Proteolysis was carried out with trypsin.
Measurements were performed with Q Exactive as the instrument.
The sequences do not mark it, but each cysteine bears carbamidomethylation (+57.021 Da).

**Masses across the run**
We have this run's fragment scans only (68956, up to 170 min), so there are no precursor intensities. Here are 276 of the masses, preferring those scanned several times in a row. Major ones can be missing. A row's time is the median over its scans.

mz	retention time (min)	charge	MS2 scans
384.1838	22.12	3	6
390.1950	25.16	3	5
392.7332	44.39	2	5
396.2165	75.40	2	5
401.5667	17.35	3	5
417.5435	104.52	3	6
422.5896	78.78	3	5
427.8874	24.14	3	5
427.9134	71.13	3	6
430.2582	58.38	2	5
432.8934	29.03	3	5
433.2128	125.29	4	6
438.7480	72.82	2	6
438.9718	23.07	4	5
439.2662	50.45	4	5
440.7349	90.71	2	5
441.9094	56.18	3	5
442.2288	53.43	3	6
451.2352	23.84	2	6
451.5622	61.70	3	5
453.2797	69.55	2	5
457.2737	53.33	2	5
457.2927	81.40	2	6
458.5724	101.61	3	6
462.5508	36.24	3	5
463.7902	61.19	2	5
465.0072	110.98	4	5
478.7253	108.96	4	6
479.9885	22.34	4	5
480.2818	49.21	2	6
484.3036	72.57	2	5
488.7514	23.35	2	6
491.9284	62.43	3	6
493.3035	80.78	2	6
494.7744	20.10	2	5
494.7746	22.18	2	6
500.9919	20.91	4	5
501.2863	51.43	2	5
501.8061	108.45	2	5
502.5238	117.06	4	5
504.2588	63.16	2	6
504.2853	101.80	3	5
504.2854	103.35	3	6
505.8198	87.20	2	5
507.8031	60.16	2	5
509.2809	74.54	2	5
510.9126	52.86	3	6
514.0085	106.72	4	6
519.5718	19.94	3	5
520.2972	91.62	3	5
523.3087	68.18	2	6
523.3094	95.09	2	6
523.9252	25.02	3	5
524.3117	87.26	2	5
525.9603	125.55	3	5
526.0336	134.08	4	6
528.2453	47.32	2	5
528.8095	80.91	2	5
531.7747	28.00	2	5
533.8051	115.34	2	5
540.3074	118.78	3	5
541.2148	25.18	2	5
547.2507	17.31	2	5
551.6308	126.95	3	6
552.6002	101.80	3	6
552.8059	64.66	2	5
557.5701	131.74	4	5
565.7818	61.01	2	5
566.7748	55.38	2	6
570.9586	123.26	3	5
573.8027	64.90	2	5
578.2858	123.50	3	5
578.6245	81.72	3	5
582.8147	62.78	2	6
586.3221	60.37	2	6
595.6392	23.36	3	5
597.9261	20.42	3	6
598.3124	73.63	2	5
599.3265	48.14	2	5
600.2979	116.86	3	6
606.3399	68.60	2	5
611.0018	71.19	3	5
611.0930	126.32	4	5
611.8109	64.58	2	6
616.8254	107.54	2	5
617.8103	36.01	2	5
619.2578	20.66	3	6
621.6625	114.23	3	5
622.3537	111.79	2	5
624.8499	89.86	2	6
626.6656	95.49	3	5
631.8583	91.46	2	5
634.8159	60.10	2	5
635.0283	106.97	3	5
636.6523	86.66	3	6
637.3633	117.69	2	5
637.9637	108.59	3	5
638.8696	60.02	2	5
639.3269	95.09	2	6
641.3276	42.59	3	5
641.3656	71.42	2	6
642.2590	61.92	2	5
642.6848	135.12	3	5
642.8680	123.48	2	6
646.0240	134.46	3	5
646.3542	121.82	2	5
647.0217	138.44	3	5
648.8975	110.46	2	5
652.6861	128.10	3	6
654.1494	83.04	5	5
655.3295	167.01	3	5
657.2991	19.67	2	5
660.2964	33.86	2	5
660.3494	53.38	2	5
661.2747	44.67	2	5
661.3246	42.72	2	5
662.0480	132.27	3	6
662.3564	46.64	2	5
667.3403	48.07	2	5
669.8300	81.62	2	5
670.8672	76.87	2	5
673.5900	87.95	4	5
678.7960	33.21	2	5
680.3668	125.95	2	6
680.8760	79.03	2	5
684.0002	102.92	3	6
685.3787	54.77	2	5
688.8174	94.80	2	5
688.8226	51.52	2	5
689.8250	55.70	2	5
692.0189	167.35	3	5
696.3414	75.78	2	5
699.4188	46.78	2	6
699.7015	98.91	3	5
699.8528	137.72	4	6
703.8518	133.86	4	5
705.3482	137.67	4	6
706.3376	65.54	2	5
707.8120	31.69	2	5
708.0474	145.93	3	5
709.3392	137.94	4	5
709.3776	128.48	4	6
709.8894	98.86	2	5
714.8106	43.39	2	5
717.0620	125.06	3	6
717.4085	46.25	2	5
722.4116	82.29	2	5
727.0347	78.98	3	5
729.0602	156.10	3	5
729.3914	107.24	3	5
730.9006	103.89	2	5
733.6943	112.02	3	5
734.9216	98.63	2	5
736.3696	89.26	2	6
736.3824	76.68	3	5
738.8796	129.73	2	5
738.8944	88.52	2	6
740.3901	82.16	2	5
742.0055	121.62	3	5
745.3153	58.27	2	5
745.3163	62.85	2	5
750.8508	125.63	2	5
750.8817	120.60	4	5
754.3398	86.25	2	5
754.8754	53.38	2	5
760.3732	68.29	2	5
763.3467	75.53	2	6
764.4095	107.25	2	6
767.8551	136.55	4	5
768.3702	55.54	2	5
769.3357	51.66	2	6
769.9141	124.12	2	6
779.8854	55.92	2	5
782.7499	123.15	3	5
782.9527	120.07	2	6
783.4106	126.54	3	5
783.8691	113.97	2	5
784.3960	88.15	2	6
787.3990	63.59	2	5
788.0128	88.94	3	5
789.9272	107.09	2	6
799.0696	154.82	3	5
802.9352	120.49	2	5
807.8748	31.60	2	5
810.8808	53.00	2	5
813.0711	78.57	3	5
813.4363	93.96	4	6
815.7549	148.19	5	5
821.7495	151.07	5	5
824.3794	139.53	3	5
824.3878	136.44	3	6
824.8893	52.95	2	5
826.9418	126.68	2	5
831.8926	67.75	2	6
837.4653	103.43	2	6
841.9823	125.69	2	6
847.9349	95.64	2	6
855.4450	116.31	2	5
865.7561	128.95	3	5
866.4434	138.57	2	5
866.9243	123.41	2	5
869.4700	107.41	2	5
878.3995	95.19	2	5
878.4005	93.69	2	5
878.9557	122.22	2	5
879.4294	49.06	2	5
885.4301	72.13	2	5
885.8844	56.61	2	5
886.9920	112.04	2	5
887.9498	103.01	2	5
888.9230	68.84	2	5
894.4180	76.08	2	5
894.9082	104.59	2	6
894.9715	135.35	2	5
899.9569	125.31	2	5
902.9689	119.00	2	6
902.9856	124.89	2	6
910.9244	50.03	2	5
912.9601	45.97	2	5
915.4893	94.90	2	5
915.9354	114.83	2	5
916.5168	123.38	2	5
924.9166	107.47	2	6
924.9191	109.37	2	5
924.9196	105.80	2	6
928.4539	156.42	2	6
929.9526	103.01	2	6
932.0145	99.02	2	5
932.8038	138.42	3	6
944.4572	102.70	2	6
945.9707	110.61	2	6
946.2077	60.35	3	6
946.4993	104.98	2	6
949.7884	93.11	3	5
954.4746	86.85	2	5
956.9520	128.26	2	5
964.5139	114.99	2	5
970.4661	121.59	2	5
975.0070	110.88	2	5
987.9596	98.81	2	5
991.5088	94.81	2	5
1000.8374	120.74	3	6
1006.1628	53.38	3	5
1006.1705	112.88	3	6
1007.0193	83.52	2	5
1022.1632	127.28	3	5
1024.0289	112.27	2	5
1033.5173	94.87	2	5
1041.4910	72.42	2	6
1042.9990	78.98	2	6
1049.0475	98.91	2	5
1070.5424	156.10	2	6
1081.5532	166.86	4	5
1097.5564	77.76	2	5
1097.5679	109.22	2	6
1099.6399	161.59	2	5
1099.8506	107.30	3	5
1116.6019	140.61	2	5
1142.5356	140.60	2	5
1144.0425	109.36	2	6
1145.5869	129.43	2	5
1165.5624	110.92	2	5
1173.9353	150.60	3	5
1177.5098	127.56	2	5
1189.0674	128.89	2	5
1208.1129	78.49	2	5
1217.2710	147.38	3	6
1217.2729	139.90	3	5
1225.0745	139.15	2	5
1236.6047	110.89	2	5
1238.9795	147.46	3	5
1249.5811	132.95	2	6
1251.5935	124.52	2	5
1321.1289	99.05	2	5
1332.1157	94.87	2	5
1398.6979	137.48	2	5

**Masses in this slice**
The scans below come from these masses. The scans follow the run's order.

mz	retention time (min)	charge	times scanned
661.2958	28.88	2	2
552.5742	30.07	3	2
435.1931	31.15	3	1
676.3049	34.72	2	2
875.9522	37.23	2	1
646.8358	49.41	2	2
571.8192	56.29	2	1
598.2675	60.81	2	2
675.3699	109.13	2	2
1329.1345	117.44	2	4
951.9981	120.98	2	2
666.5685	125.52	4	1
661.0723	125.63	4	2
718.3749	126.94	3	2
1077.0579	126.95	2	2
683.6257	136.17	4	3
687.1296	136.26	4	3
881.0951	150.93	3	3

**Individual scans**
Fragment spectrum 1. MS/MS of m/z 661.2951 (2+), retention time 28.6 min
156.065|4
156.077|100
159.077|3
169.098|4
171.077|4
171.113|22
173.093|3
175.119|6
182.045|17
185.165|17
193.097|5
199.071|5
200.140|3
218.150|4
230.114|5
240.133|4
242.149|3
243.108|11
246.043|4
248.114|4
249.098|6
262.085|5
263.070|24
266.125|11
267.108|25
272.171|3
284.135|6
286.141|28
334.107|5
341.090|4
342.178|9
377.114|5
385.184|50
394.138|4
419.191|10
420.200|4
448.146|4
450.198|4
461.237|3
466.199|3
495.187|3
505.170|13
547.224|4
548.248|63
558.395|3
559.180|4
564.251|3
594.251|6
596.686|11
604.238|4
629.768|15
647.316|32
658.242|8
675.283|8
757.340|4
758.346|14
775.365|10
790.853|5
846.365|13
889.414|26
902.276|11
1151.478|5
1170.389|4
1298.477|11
Call: VADM[+15.9949]NQVYTQH (0.99)
Annotated peaks:
156.077 → y1
171.113 → b2
230.114 → internal TQ
243.108 → internal NQ
262.085 → internal M[+15.9949]N
263.070 → internal DM[+15.9949]
266.125 → y2-H2O
267.108 → y2-NH3
284.135 → y2
286.141 → b3
334.107 → internal ADM[+15.9949]
342.178 → internal NQV
377.114 → internal DM[+15.9949]N
385.184 → y3
505.170 → internal DM[+15.9949]NQ
547.224 → b5
548.248 → y4
647.316 → y5
658.242 → b6-NH3
675.283 → b6
758.346 → y6-NH3
775.365 → y6
889.414 → y7
1151.478 → y9

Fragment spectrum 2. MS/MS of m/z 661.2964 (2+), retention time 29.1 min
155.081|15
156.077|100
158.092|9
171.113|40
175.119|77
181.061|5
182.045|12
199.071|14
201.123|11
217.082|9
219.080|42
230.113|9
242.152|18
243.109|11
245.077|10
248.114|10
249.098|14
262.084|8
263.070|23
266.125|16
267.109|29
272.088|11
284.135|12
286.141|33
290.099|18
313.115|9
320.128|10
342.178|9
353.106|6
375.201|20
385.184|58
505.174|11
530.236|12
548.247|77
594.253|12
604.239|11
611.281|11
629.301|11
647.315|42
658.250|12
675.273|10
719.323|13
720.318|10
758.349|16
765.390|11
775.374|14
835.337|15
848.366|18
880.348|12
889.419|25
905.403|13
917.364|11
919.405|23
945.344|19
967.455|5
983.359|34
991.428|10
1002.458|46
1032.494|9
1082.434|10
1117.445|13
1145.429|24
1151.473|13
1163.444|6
The same precursor as scan 1 and at about the same time. Shared peaks include that scan's y1, y2, y3, y4, y5, y6, y7 and y9.
Call: VADM[+15.9949]NQVYTQH (0.99)
Annotated peaks:
156.077 → y1
171.113 → b2
230.113 → internal TQ
243.109 → internal NQ
262.084 → internal M[+15.9949]N
263.070 → internal DM[+15.9949]
266.125 → y2-H2O
267.109 → y2-NH3
284.135 → y2
286.141 → b3
342.178 → internal NQV
385.184 → y3
505.174 → internal DM[+15.9949]NQ
530.236 → y4-H2O
548.247 → y4
611.281 → b6-CH4SO
629.301 → y5-H2O
647.315 → y5
658.250 → b6-NH3
675.273 → b6
758.349 → y6-NH3
775.374 → y6
889.419 → y7
919.405 → b8-H2O
1151.473 → y9

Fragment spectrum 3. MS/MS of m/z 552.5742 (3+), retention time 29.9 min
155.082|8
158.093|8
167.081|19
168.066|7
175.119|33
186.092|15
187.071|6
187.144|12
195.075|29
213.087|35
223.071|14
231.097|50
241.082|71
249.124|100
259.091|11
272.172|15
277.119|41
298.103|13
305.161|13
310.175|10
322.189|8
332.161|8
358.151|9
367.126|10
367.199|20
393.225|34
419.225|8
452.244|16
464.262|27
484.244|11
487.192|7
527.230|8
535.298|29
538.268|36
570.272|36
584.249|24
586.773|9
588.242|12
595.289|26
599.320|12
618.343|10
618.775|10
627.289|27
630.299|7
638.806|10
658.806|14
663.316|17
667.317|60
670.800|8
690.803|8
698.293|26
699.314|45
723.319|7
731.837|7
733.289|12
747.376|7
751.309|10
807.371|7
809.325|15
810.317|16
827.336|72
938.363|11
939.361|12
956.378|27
Call: EEGSNGDREMSAAFR (0.99)
Annotated peaks:
158.093 → y1-NH3
175.119 → y1
231.097 → a2
241.082 → b2-H2O
259.091 → b2
298.103 → b3-H2O
305.161 → y2-NH3
322.189 → y2
393.225 → y3
464.262 → y4
484.244 → y8++
570.272 → y10++
618.775 → y11-NH3++
627.289 → y11++
670.800 → y12++
690.803 → y13-NH3++
699.314 → y13++
827.336 → b8-H2O
956.378 → b9-H2O

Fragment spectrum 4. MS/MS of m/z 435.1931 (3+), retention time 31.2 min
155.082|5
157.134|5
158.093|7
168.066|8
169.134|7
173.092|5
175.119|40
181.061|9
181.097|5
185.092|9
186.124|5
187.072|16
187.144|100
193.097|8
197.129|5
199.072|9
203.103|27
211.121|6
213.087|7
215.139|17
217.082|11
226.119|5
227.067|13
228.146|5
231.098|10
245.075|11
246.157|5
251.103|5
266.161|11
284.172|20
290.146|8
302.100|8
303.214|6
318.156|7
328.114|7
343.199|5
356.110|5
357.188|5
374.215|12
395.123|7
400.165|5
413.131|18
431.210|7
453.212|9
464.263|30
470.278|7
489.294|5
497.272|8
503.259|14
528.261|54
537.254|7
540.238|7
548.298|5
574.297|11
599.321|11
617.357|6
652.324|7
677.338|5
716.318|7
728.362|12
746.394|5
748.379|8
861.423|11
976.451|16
Call: TIEDEGMPM[+15.9949]HK (0.90)
Annotated peaks:
187.144 → a2
197.129 → b2-H2O
215.139 → b2
266.161 → y2-H2O
284.172 → y2
302.100 → internal DEG
431.210 → y3
464.263 → y4-CH4SO
528.261 → y4
652.324 → y6-CH4SO
716.318 → y6

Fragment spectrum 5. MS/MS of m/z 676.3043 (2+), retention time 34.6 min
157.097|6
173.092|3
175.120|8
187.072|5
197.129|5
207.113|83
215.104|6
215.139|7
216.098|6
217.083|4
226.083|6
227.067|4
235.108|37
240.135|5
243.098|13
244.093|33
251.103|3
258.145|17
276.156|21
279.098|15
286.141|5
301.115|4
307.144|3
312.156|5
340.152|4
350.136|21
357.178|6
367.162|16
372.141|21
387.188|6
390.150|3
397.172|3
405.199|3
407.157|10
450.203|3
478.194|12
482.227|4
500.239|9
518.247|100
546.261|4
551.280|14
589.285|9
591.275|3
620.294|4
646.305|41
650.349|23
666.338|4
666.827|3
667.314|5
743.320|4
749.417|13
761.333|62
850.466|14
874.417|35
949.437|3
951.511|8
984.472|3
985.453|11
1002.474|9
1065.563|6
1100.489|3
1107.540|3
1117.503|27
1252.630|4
Call: AYDQIDGAP[+15.9949]EEK (0.90)
Annotated peaks:
207.113 → a2
215.104 → internal P[+15.9949]E-CO
216.098 → internal DQ-CO
235.108 → b2
243.098 → internal P[+15.9949]E
244.093 → internal DQ
251.103 → internal YD-CO
258.145 → y2-H2O
276.156 → y2
279.098 → internal YD
286.141 → internal IDG
350.136 → b3
357.178 → internal DQI
372.141 → internal P[+15.9949]EE
387.188 → y3-H2O
405.199 → y3
407.157 → internal YDQ
478.194 → b4
500.239 → y4-H2O
518.247 → y4
589.285 → y5
591.275 → b5
646.305 → y6
743.320 → y7-H2O
761.333 → y7
874.417 → y8
984.472 → y9-H2O
985.453 → y9-NH3
1002.474 → y9
1117.503 → y10

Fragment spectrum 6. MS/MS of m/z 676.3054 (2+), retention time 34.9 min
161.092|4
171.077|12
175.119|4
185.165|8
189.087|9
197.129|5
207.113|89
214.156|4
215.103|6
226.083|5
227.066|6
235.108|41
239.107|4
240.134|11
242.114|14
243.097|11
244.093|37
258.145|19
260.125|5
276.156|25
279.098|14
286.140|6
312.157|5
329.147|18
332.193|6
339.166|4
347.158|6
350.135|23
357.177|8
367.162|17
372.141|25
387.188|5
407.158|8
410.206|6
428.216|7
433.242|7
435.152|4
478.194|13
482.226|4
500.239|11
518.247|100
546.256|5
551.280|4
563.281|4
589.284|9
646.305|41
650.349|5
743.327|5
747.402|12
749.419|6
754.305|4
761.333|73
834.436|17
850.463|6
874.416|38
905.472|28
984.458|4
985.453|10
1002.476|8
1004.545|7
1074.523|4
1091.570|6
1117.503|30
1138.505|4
The same precursor as scan 5 and at about the same time. The peaks in common include that scan's y2, y4, y5, y6, y7, y8, y9 and y10.
Call: AYDQIDGAP[+15.9949]EEK (0.75)
Annotated peaks:
207.113 → a2
215.103 → internal P[+15.9949]E-CO
235.108 → b2
242.114 → internal GAP[+15.9949]
243.097 → internal P[+15.9949]E
244.093 → internal DQ
258.145 → y2-H2O
276.156 → y2
279.098 → internal YD
286.140 → internal IDG
350.135 → b3
357.177 → internal DQI
372.141 → internal P[+15.9949]EE
387.188 → y3-H2O
407.158 → internal YDQ
478.194 → b4
500.239 → y4-H2O
518.247 → y4
589.284 → y5
646.305 → y6
743.327 → y7-H2O
761.333 → y7
874.416 → y8
984.458 → y9-H2O
985.453 → y9-NH3
1002.476 → y9
1117.503 → y10

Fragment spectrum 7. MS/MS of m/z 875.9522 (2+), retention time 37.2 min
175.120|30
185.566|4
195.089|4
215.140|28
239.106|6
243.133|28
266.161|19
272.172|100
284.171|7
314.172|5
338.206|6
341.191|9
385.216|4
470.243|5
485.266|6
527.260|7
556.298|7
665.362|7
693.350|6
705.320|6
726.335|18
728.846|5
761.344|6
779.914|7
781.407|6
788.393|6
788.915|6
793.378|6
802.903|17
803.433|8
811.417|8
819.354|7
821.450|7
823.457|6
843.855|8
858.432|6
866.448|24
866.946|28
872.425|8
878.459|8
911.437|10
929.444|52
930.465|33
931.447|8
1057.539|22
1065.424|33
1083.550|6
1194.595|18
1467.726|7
Call: EILEAHKGPFTGEGHK at M+1 (0.99)
Annotated peaks:
195.089 → internal GH
215.140 → a2
243.133 → b2
266.161 → y2-H2O
284.171 → y2
314.172 → internal LEA
338.206 → b3-H2O
341.191 → y3
470.243 → y4
485.266 → b4
527.260 → y5
556.298 → b5
665.362 → a6
693.350 → b6
793.378 → b15-H2O++
803.433 → b7-H2O
821.450 → b7
866.448 → prec-H2O++
866.946 → prec-NH3++
872.425 → y8
878.459 → b8
911.437 → y9-H2O
929.444 → y9
1057.539 → y10
1194.595 → y11

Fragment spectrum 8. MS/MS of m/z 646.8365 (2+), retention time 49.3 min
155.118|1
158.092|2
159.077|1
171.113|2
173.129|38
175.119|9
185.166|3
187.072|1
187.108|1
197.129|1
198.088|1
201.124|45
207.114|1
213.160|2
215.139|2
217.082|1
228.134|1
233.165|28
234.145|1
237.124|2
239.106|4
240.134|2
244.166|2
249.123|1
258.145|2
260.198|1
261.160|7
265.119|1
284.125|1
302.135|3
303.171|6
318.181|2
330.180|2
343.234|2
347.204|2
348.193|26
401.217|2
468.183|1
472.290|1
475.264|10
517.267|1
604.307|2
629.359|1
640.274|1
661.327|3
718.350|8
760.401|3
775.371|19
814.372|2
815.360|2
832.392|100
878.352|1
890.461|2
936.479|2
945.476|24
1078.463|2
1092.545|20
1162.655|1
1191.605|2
Call: TVFIGGGGEGATAR (0.99)
Annotated peaks:
158.092 → y1-NH3
159.077 → internal GE-CO
171.113 → internal IG
173.129 → a2
175.119 → y1
187.072 → internal GE
201.124 → b2
228.134 → internal IGG
233.165 → internal FI-CO
261.160 → internal FI
318.181 → internal FIG
330.180 → b3-H2O
347.204 → y3
348.193 → b3
401.217 → y4-NH3
475.264 → y5
604.307 → y6
661.327 → y7
718.350 → y8
775.371 → y9
815.360 → y10-NH3
832.392 → y10
945.476 → y11
1092.545 → y12
1191.605 → y13

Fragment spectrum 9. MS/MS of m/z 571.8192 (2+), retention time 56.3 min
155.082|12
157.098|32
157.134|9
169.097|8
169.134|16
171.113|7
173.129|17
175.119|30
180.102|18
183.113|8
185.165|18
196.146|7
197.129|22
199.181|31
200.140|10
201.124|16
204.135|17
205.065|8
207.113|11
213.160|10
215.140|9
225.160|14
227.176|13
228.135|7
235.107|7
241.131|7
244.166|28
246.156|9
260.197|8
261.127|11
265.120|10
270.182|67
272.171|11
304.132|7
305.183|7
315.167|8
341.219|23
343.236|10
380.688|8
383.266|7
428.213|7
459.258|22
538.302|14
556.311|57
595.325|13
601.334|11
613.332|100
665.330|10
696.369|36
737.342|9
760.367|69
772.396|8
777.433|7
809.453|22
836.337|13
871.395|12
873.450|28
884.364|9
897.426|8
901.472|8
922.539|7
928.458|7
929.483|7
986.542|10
Call: GVLLM[+15.9949]GPPGTGK (0.99)
Annotated peaks:
155.082 → internal GP
157.098 → b2
185.165 → internal VL-CO
199.181 → internal LL-CO
204.135 → y2
205.065 → internal M[+15.9949]G
213.160 → internal VL
227.176 → internal LL
261.127 → internal LM[+15.9949]
270.182 → b3
305.183 → y3
380.688 → y8++
383.266 → b4
459.258 → y5
538.302 → y6-H2O
556.311 → y6
595.325 → y7-H2O
613.332 → y7
696.369 → y8-CH4SO
760.367 → y8
809.453 → y9-CH4SO
873.450 → y9
922.539 → y10-CH4SO
986.542 → y10

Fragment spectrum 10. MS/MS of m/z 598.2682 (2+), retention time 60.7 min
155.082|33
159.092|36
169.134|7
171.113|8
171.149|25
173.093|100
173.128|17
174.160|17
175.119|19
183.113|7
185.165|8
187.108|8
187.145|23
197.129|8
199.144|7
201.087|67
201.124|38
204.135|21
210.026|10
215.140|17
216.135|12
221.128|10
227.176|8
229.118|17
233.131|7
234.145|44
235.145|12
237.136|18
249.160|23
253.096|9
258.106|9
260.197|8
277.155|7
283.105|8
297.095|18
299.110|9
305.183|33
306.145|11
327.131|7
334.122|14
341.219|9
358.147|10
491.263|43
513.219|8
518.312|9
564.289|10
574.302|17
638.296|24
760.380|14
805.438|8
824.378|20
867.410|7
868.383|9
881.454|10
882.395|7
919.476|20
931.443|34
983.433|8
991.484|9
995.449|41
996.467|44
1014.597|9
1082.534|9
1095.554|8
Call: no peptide assigned

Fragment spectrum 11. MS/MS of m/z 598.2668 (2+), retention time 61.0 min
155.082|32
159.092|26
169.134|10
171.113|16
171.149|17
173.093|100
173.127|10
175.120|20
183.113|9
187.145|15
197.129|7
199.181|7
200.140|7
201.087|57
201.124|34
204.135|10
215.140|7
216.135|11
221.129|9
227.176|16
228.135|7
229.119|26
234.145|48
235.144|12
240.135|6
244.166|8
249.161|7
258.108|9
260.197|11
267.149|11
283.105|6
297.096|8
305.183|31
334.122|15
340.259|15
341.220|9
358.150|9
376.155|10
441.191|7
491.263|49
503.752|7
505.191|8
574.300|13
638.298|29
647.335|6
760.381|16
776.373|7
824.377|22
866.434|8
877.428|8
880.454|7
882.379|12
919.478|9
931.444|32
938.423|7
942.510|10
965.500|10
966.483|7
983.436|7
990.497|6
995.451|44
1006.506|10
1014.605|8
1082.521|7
Call: unassigned

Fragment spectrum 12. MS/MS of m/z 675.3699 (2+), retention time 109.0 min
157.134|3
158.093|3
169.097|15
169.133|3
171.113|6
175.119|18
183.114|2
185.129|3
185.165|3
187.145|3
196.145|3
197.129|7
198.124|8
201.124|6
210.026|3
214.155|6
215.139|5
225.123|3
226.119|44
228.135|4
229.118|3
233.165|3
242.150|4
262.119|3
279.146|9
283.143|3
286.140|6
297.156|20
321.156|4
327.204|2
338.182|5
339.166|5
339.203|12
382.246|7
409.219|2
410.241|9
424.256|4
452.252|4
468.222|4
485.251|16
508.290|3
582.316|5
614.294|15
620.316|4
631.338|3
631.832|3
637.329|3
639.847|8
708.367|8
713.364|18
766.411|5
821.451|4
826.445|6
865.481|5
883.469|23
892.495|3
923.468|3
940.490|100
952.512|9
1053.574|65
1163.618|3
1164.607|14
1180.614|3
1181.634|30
Call: APQLGGLVEFYR (0.99)
Annotated peaks:
158.093 → y1-NH3
169.097 → b2
171.113 → internal LG
175.119 → y1
198.124 → internal PQ-CO
201.124 → internal VE-CO
214.155 → internal QL-CO
226.119 → internal PQ
228.135 → internal LGG
229.118 → internal VE
242.150 → internal QL
279.146 → b3-H2O
297.156 → b3
321.156 → y2-NH3
327.204 → internal GGLV
338.182 → y2
339.203 → internal PQL
382.246 → a4
410.241 → b4
468.222 → y3-NH3
485.251 → y3
582.316 → y10-H2O++
614.294 → y4
631.338 → y11-NH3++
639.847 → y11++
713.364 → y5
826.445 → y6
865.481 → b9
883.469 → y7
923.468 → y8-NH3
940.490 → y8
1053.574 → y9
1163.618 → y10-H2O
1164.607 → y10-NH3
1181.634 → y10

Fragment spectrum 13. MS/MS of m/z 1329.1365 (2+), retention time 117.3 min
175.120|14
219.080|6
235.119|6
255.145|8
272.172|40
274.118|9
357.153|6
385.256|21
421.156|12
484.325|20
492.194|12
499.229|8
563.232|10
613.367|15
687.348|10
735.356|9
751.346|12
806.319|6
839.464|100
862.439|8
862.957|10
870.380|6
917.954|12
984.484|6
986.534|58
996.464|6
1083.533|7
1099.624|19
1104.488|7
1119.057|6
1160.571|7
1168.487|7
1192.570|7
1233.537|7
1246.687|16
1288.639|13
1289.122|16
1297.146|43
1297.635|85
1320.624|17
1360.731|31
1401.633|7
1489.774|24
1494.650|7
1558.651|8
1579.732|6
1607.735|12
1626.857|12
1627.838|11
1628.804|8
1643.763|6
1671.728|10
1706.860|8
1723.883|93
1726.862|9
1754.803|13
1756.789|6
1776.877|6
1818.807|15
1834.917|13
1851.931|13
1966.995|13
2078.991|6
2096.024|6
Call: SWM[+15.9949]AAQDQPHENFIFPEEVLPR (0.99)
Annotated peaks:
175.120 → y1
219.080 → internal M[+15.9949]A
235.119 → internal PH
255.145 → y2-NH3
272.172 → y2
274.118 → b2
385.256 → y3
421.156 → b3
484.325 → y4
492.194 → b4
499.229 → b5-CH4SO
563.232 → b5
613.367 → y5
806.319 → b7
839.464 → y7
862.439 → y14++
870.380 → b8-CH4SO
917.954 → y15-NH3++
986.534 → y8
1083.533 → y18++
1099.624 → y9
1104.488 → b10-CH4SO
1119.057 → y19++
1160.571 → y20-CH4SO++
1168.487 → b10
1192.570 → y20++
1233.537 → b11-CH4SO
1246.687 → y10
1320.624 → prec-NH3++
1360.731 → y11
1489.774 → y12
1494.650 → b13-CH4SO
1558.651 → b13
1607.735 → b14-CH4SO
1626.857 → y13
1671.728 → b14
1706.860 → y14-NH3
1723.883 → y14
1754.803 → b15-CH4SO
1818.807 → b15
1834.917 → y15-NH3
1851.931 → y15
1966.995 → y16

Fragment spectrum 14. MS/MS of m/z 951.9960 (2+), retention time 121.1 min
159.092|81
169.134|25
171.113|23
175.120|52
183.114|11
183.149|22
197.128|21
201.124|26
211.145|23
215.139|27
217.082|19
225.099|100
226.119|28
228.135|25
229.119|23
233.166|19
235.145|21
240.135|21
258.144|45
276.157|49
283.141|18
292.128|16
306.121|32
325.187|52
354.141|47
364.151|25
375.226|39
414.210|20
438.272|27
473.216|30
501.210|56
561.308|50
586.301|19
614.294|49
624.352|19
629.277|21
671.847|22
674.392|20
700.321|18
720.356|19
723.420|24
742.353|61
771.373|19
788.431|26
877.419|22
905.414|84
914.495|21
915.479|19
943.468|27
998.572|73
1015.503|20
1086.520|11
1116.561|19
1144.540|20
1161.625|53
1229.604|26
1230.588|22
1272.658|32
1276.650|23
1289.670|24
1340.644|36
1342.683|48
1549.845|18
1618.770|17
Call: HSEFIQYPINLWVEK (0.99)
Annotated peaks:
159.092 → imm W
183.149 → internal PI-CO
201.124 → internal VE-CO
211.145 → internal PI
217.082 → internal SE
225.099 → b2
228.135 → internal IN
229.119 → internal VE
258.144 → y2-H2O
276.157 → y2
292.128 → internal QY
325.187 → internal PIN
354.141 → b3
364.151 → internal SEF
375.226 → y3
438.272 → internal PINL
473.216 → a4
501.210 → b4
561.308 → y4
586.301 → a5
614.294 → b5
624.352 → internal PINLW
671.847 → b11++
674.392 → y5
723.420 → internal PINLWV
742.353 → b6
788.431 → y6
877.419 → a7
905.414 → b7
943.468 → prec-NH3++
998.572 → y8
1161.625 → y9
1229.604 → b10
1272.658 → y10-NH3
1342.683 → b11
1549.845 → y12

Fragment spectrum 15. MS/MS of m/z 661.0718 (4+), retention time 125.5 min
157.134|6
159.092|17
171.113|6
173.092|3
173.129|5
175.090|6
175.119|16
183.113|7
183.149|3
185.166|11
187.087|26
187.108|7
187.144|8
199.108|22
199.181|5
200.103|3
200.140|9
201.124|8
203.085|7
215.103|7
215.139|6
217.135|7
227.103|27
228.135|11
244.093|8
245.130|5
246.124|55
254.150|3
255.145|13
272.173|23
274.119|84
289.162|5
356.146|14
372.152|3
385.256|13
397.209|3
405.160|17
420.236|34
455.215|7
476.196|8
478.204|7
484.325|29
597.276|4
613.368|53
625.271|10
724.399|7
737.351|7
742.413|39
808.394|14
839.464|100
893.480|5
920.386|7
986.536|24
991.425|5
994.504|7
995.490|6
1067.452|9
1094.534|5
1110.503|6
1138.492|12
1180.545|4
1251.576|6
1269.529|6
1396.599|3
Compared with scan 13, the neutral mass is about 16.00 Da lighter. The peaks in common include that scan's b2, y1, y2, y3, y4, y5, y7 and y8. Moved by the same mass: that scan's b3 to 405.160, b4 to 476.196.
Call: SWMAAQDQPHENFIFPEEVLPR (0.99)
Annotated peaks:
159.092 → imm W
175.090 → internal MA-CO
175.119 → y1
199.108 → internal PE-CO
200.103 → internal AQ
203.085 → internal MA
217.135 → internal FP-CO
227.103 → internal PE
244.093 → internal QD
245.130 → internal FP
246.124 → a2
255.145 → y2-NH3
272.173 → y2
274.119 → b2
356.146 → internal PEE
372.152 → internal QDQ
385.256 → y3
405.160 → b3
420.236 → y7++
455.215 → internal PEEV
476.196 → b4
478.204 → internal DQPH
484.325 → y4
613.368 → y5
625.271 → internal PHENF
724.399 → y6-H2O
742.413 → y6
839.464 → y7
986.536 → y8

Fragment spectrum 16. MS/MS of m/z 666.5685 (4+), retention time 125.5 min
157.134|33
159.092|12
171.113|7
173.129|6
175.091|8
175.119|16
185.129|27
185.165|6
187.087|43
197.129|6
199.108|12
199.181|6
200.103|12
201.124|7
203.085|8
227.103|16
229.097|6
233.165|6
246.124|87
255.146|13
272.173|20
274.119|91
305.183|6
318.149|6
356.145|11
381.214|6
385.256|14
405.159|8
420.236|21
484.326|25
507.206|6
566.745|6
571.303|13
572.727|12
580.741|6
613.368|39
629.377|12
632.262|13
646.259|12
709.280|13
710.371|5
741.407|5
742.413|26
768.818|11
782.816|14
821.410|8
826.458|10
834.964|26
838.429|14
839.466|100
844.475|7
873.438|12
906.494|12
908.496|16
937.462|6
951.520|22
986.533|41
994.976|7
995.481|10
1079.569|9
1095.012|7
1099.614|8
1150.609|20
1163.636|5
Relative to scan 15, this peptide measures about 21.99 Da heavier. Shared peaks include that scan's y2, y3, y4, y5, y6, y7, y7++ and y8.
Call: SWMAAQDQPHENFIFPEEVLPR + a sodium ion in place of a proton (+21.982 Da) (site open) (0.90)
Annotated peaks:
159.092 → imm W
175.091 → internal MA-CO
175.119 → y1
199.108 → internal PE-CO
200.103 → internal AQ
203.085 → internal MA
227.103 → internal PE
246.124 → a2
255.146 → y2-NH3
272.173 → y2
274.119 → b2
356.145 → internal PEE
385.256 → y3
405.159 → b3
420.236 → y7++
484.326 → y4
613.368 → y5
709.280 → b12++
742.413 → y6
782.816 → b13++
839.466 → y7
873.438 → y14++
937.462 → y15++
986.533 → y8
994.976 → y16++
995.481 → y16++ isotope
1099.614 → y9

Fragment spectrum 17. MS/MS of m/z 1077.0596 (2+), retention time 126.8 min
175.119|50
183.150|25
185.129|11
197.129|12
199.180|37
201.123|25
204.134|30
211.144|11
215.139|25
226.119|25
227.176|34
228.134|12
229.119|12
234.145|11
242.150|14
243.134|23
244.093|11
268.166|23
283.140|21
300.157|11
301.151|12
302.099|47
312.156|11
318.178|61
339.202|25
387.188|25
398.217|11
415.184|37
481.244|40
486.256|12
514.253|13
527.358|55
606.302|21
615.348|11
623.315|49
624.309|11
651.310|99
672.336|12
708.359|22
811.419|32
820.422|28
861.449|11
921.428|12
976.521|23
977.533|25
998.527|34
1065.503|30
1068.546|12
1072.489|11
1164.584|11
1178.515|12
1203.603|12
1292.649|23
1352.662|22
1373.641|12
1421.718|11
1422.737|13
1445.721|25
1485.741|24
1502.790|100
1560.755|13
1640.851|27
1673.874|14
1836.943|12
Call: GEDLVHPIQVDLENLYNGK (0.99)
Annotated peaks:
183.150 → internal PI-CO
201.123 → internal DL-CO
204.134 → y2
211.144 → internal PI
215.139 → internal LE-CO
228.134 → internal QV
229.119 → internal DL
242.150 → internal IQ
243.134 → internal LE
244.093 → internal EN
301.151 → y3-NH3
302.099 → b3
318.178 → y3
339.202 → internal PIQ
387.188 → a4
415.184 → b4
481.244 → y4
486.256 → b9-H2O++
514.253 → b5
623.315 → a6
651.310 → b6
708.359 → y6
811.419 → y14-H2O++
820.422 → y14++
861.449 → b8
1065.503 → y9
1068.546 → prec-NH3++
1164.584 → y10
1203.603 → b11
1292.649 → y11
1445.721 → b13
1485.741 → y13-NH3
1502.790 → y13

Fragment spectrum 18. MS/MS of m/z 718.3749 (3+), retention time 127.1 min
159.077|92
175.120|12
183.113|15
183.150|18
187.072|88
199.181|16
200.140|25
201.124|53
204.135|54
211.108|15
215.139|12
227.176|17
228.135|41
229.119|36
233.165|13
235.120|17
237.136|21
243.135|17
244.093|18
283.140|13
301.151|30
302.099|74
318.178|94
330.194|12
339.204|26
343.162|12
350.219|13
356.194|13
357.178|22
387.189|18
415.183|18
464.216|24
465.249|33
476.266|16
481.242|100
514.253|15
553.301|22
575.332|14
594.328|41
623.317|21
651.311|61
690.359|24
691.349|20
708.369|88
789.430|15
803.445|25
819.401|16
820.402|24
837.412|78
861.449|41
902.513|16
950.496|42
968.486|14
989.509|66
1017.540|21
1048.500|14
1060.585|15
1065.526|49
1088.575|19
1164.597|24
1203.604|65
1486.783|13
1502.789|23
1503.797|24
The same neutral mass as scan 17, in a different charge state and at about the same time. Shared peaks include scan 17's b11, y2, y3, y4, y6, y9, y10 and y13.
Call: GEDLVHPIQVDLENLYNGK (0.99)
Annotated peaks:
159.077 → a2
187.072 → b2
200.140 → internal QV-CO
201.124 → internal DL-CO
204.135 → y2
215.139 → internal LE-CO
228.135 → internal QV
229.119 → internal DL
235.120 → internal HP
237.136 → internal VH
243.135 → internal LE
244.093 → internal EN
301.151 → y3-NH3
302.099 → b3
318.178 → y3
339.204 → internal PIQ
343.162 → internal QVD
350.219 → internal LVH
357.178 → internal LEN
387.189 → a4
415.183 → b4
464.216 → y4-NH3
465.249 → internal DLVH
476.266 → internal HPIQ
481.242 → y4
514.253 → b5
553.301 → internal PIQVD
594.328 → y5
623.317 → a6
651.311 → b6
691.349 → y6-NH3
708.369 → y6
819.401 → y7-H2O
837.412 → y7
861.449 → b8
950.496 → y8
989.509 → b9
1048.500 → y9-NH3
1060.585 → a10
1065.526 → y9
1088.575 → b10
1164.597 → y10
1203.604 → b11
1502.789 → y13
1503.797 → y13 isotope

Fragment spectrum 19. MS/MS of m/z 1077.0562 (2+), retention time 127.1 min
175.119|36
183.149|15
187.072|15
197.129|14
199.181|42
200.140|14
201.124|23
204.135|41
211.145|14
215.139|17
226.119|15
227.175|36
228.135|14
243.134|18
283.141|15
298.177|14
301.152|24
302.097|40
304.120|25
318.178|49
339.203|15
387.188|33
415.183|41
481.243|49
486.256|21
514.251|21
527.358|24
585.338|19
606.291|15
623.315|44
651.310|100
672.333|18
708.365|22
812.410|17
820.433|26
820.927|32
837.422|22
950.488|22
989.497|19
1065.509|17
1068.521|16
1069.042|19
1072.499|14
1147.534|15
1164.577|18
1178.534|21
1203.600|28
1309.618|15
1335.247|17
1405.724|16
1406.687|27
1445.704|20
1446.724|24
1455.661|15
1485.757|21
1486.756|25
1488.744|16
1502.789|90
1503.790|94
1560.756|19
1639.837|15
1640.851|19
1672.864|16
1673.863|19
Same neutral mass as scan 18, in a different charge state and at about the same time. The peaks in common include scan 18's y3, y4, y6, y7, y8, y9, y10 and y13.
Call: GEDLVHPIQVDLENLYNGK (0.99)
Annotated peaks:
183.149 → internal PI-CO
187.072 → b2
200.140 → internal QV-CO
204.135 → y2
211.145 → internal PI
215.139 → internal LE-CO
228.135 → internal QV
243.134 → internal LE
301.152 → y3-NH3
302.097 → b3
318.178 → y3
339.203 → internal PIQ
387.188 → a4
415.183 → b4
481.243 → y4
486.256 → b9-H2O++
514.251 → b5
623.315 → a6
651.310 → b6
708.365 → y6
820.433 → y14++
820.927 → y14++ isotope
837.422 → y7
950.488 → y8
989.497 → b9
1065.509 → y9
1068.521 → prec-NH3++
1164.577 → y10
1203.600 → b11
1405.724 → y12
1445.704 → b13
1485.757 → y13-NH3
1486.756 → y13-NH3 isotope
1502.789 → y13
1503.790 → y13 isotope
1639.837 → y14
1640.851 → y14 isotope
1672.864 → b15
1673.863 → b15 isotope

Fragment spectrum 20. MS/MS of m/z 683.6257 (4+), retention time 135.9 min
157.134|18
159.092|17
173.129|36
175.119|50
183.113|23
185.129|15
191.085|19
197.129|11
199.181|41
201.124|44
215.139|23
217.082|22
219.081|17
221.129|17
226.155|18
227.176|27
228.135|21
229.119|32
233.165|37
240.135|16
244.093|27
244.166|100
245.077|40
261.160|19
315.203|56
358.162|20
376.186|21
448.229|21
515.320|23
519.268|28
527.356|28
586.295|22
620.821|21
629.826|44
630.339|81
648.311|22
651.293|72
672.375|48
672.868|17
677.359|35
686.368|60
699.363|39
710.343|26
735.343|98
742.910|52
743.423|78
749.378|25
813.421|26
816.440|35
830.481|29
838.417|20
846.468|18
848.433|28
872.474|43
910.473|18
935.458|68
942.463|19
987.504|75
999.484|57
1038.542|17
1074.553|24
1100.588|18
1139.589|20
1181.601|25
Call: K[+14.0157]AFAEAEKNAPSIIFIDEIDSIAPK (0.40); alternatively KAFAEAE[+14.0157]KNAPSIIFIDEIDSIAPK (0.15); alternatively KAFAE[+14.0157]AEKNAPSIIFIDEIDSIAPK (0.15); alternatively KAFAEAEK[+14.0157]NAPSIIFIDEIDSIAPK (0.15)
The fragments leave the site open.
Annotated peaks (top candidate):
197.129 → b2-NH3
226.155 → y2-H2O
244.166 → y2
315.203 → y3
358.162 → internal IDE
376.186 → internal FID
515.320 → y5
620.821 → b12-H2O++
629.826 → b12++
630.339 → y6
677.359 → b13-H2O++
686.368 → b13++
742.910 → b14++
743.423 → y7
816.440 → b15++
872.474 → y8
987.504 → y9
1074.553 → b10
1100.588 → y10

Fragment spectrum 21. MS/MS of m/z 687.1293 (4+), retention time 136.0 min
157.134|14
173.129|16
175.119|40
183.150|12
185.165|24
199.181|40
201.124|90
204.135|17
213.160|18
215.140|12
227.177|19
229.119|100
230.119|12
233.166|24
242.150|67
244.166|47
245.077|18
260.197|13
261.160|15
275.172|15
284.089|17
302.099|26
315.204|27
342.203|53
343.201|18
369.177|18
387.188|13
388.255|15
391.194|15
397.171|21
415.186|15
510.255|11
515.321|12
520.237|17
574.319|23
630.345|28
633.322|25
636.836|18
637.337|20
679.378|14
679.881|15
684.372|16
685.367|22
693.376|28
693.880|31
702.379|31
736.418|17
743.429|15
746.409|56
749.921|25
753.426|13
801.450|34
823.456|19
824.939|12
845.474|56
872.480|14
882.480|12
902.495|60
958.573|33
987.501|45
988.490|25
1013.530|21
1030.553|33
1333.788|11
Call: KAFAE[+14.0157]AE[+14.0157]KNAPSIIFIDEIDSIAPK (0.05); alternatively KAFAEAE[+14.0157]K[+14.0157]NAPSIIFIDEIDSIAPK (0.05); alternatively KAFAE[+14.0157]AEK[+14.0157]NAPSIIFIDEIDSIAPK (0.05); alternatively K[+14.0157]AFAE[+14.0157]AEKNAPSIIFIDEIDSIAPK (0.05)
The fragments leave the site open.
Annotated peaks (top candidate):
244.166 → y2
315.204 → y3
515.321 → y5
630.345 → y6
636.836 → b12++
637.337 → b12++ isotope
684.372 → b13-H2O++
693.376 → b13++
693.880 → b13++ isotope
743.429 → y7
749.921 → b14++
823.456 → b15++
872.480 → y8
987.501 → y9

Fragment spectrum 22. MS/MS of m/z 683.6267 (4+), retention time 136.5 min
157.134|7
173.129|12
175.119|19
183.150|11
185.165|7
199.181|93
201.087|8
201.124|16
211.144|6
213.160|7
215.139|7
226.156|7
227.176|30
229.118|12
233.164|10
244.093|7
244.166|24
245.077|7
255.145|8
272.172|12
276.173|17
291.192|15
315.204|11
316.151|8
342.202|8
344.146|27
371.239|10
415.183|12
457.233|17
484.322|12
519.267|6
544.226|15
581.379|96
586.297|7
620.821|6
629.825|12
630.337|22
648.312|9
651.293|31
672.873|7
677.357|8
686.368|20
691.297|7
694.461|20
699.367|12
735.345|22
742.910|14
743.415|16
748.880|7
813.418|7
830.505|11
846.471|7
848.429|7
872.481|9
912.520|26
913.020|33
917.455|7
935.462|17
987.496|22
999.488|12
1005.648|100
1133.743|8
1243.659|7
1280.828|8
Call: KAFAE[+14.0157]AEKNAPSIIFIDEIDSIAPK (0.10); alternatively KAFAEAE[+14.0157]KNAPSIIFIDEIDSIAPK (0.10); alternatively KAFAEAEK[+14.0157]NAPSIIFIDEIDSIAPK (0.10); alternatively K[+14.0157]AFAEAEKNAPSIIFIDEIDSIAPK (0.10)
The fragments leave the site open.
Annotated peaks (top candidate):
226.156 → y2-H2O
244.166 → y2
315.204 → y3
620.821 → b12-H2O++
629.825 → b12++
677.357 → b13-H2O++
686.368 → b13++
742.910 → b14++
743.415 → b14++ isotope
872.481 → y8
987.496 → y9

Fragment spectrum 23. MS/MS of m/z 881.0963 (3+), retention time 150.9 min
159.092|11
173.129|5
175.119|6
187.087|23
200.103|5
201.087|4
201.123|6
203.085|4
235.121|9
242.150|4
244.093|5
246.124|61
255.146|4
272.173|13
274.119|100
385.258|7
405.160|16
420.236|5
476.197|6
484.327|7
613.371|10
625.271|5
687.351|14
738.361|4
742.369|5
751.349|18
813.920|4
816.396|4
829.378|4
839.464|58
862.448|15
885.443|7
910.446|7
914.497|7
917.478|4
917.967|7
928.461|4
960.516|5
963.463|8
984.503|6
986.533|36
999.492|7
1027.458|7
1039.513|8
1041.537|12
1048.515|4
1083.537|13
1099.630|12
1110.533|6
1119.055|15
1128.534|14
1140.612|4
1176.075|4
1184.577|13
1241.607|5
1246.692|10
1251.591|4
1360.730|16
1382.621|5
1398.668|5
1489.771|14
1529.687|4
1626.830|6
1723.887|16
Same neutral mass as scan 15, in a different charge state, but 25 min later. Shared peaks include scan 15's y1, y2, y3, y4, y5, y7, y7++ and y8.
Call: SWMAAQDQPHENFIFPEEVLPR (0.99)
Annotated peaks:
159.092 → imm W
175.119 → y1
200.103 → internal AQ
203.085 → internal MA
235.121 → internal PH
244.093 → internal QD
246.124 → a2
255.146 → y2-NH3
272.173 → y2
274.119 → b2
385.258 → y3
405.160 → b3
420.236 → y7++
476.197 → b4
484.327 → y4
613.371 → y5
625.271 → internal PHENF
738.361 → internal PHENFI
813.920 → y13++
839.464 → y7
862.448 → y14++
917.478 → y15-H2O++
917.967 → y15-NH3++
986.533 → y8
1039.513 → y17-NH3++
1083.537 → y18++
1110.533 → y19-NH3++
1119.055 → y19++
1184.577 → y20++
1246.692 → y10
1360.730 → y11
1489.771 → y12
1626.830 → y13
1723.887 → y14

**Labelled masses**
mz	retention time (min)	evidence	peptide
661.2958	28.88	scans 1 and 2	VADM[+15.9949]NQVYTQH
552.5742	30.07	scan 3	EEGSNGDREMSAAFR
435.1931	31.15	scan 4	TIEDEGMPM[+15.9949]HK
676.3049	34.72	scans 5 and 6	AYDQIDGAP[+15.9949]EEK
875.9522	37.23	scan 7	EILEAHKGPFTGEGHK at M+1
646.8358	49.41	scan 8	TVFIGGGGEGATAR
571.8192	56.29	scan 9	GVLLM[+15.9949]GPPGTGK
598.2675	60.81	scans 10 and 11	not assigned
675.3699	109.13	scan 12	APQLGGLVEFYR
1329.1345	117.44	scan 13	SWM[+15.9949]AAQDQPHENFIFPEEVLPR
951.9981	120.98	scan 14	HSEFIQYPINLWVEK
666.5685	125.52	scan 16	SWMAAQDQPHENFIFPEEVLPR and a sodium ion in place of a proton (+21.982 Da), position not fixed by the fragments
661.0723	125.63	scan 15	SWMAAQDQPHENFIFPEEVLPR
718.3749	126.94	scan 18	GEDLVHPIQVDLENLYNGK
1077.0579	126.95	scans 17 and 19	GEDLVHPIQVDLENLYNGK
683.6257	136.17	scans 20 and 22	K[+14.0157]AFAEAEKNAPSIIFIDEIDSIAPK (site uncertain)
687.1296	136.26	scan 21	KAFAE[+14.0157]AE[+14.0157]KNAPSIIFIDEIDSIAPK (only a guess)
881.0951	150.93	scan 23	SWMAAQDQPHENFIFPEEVLPR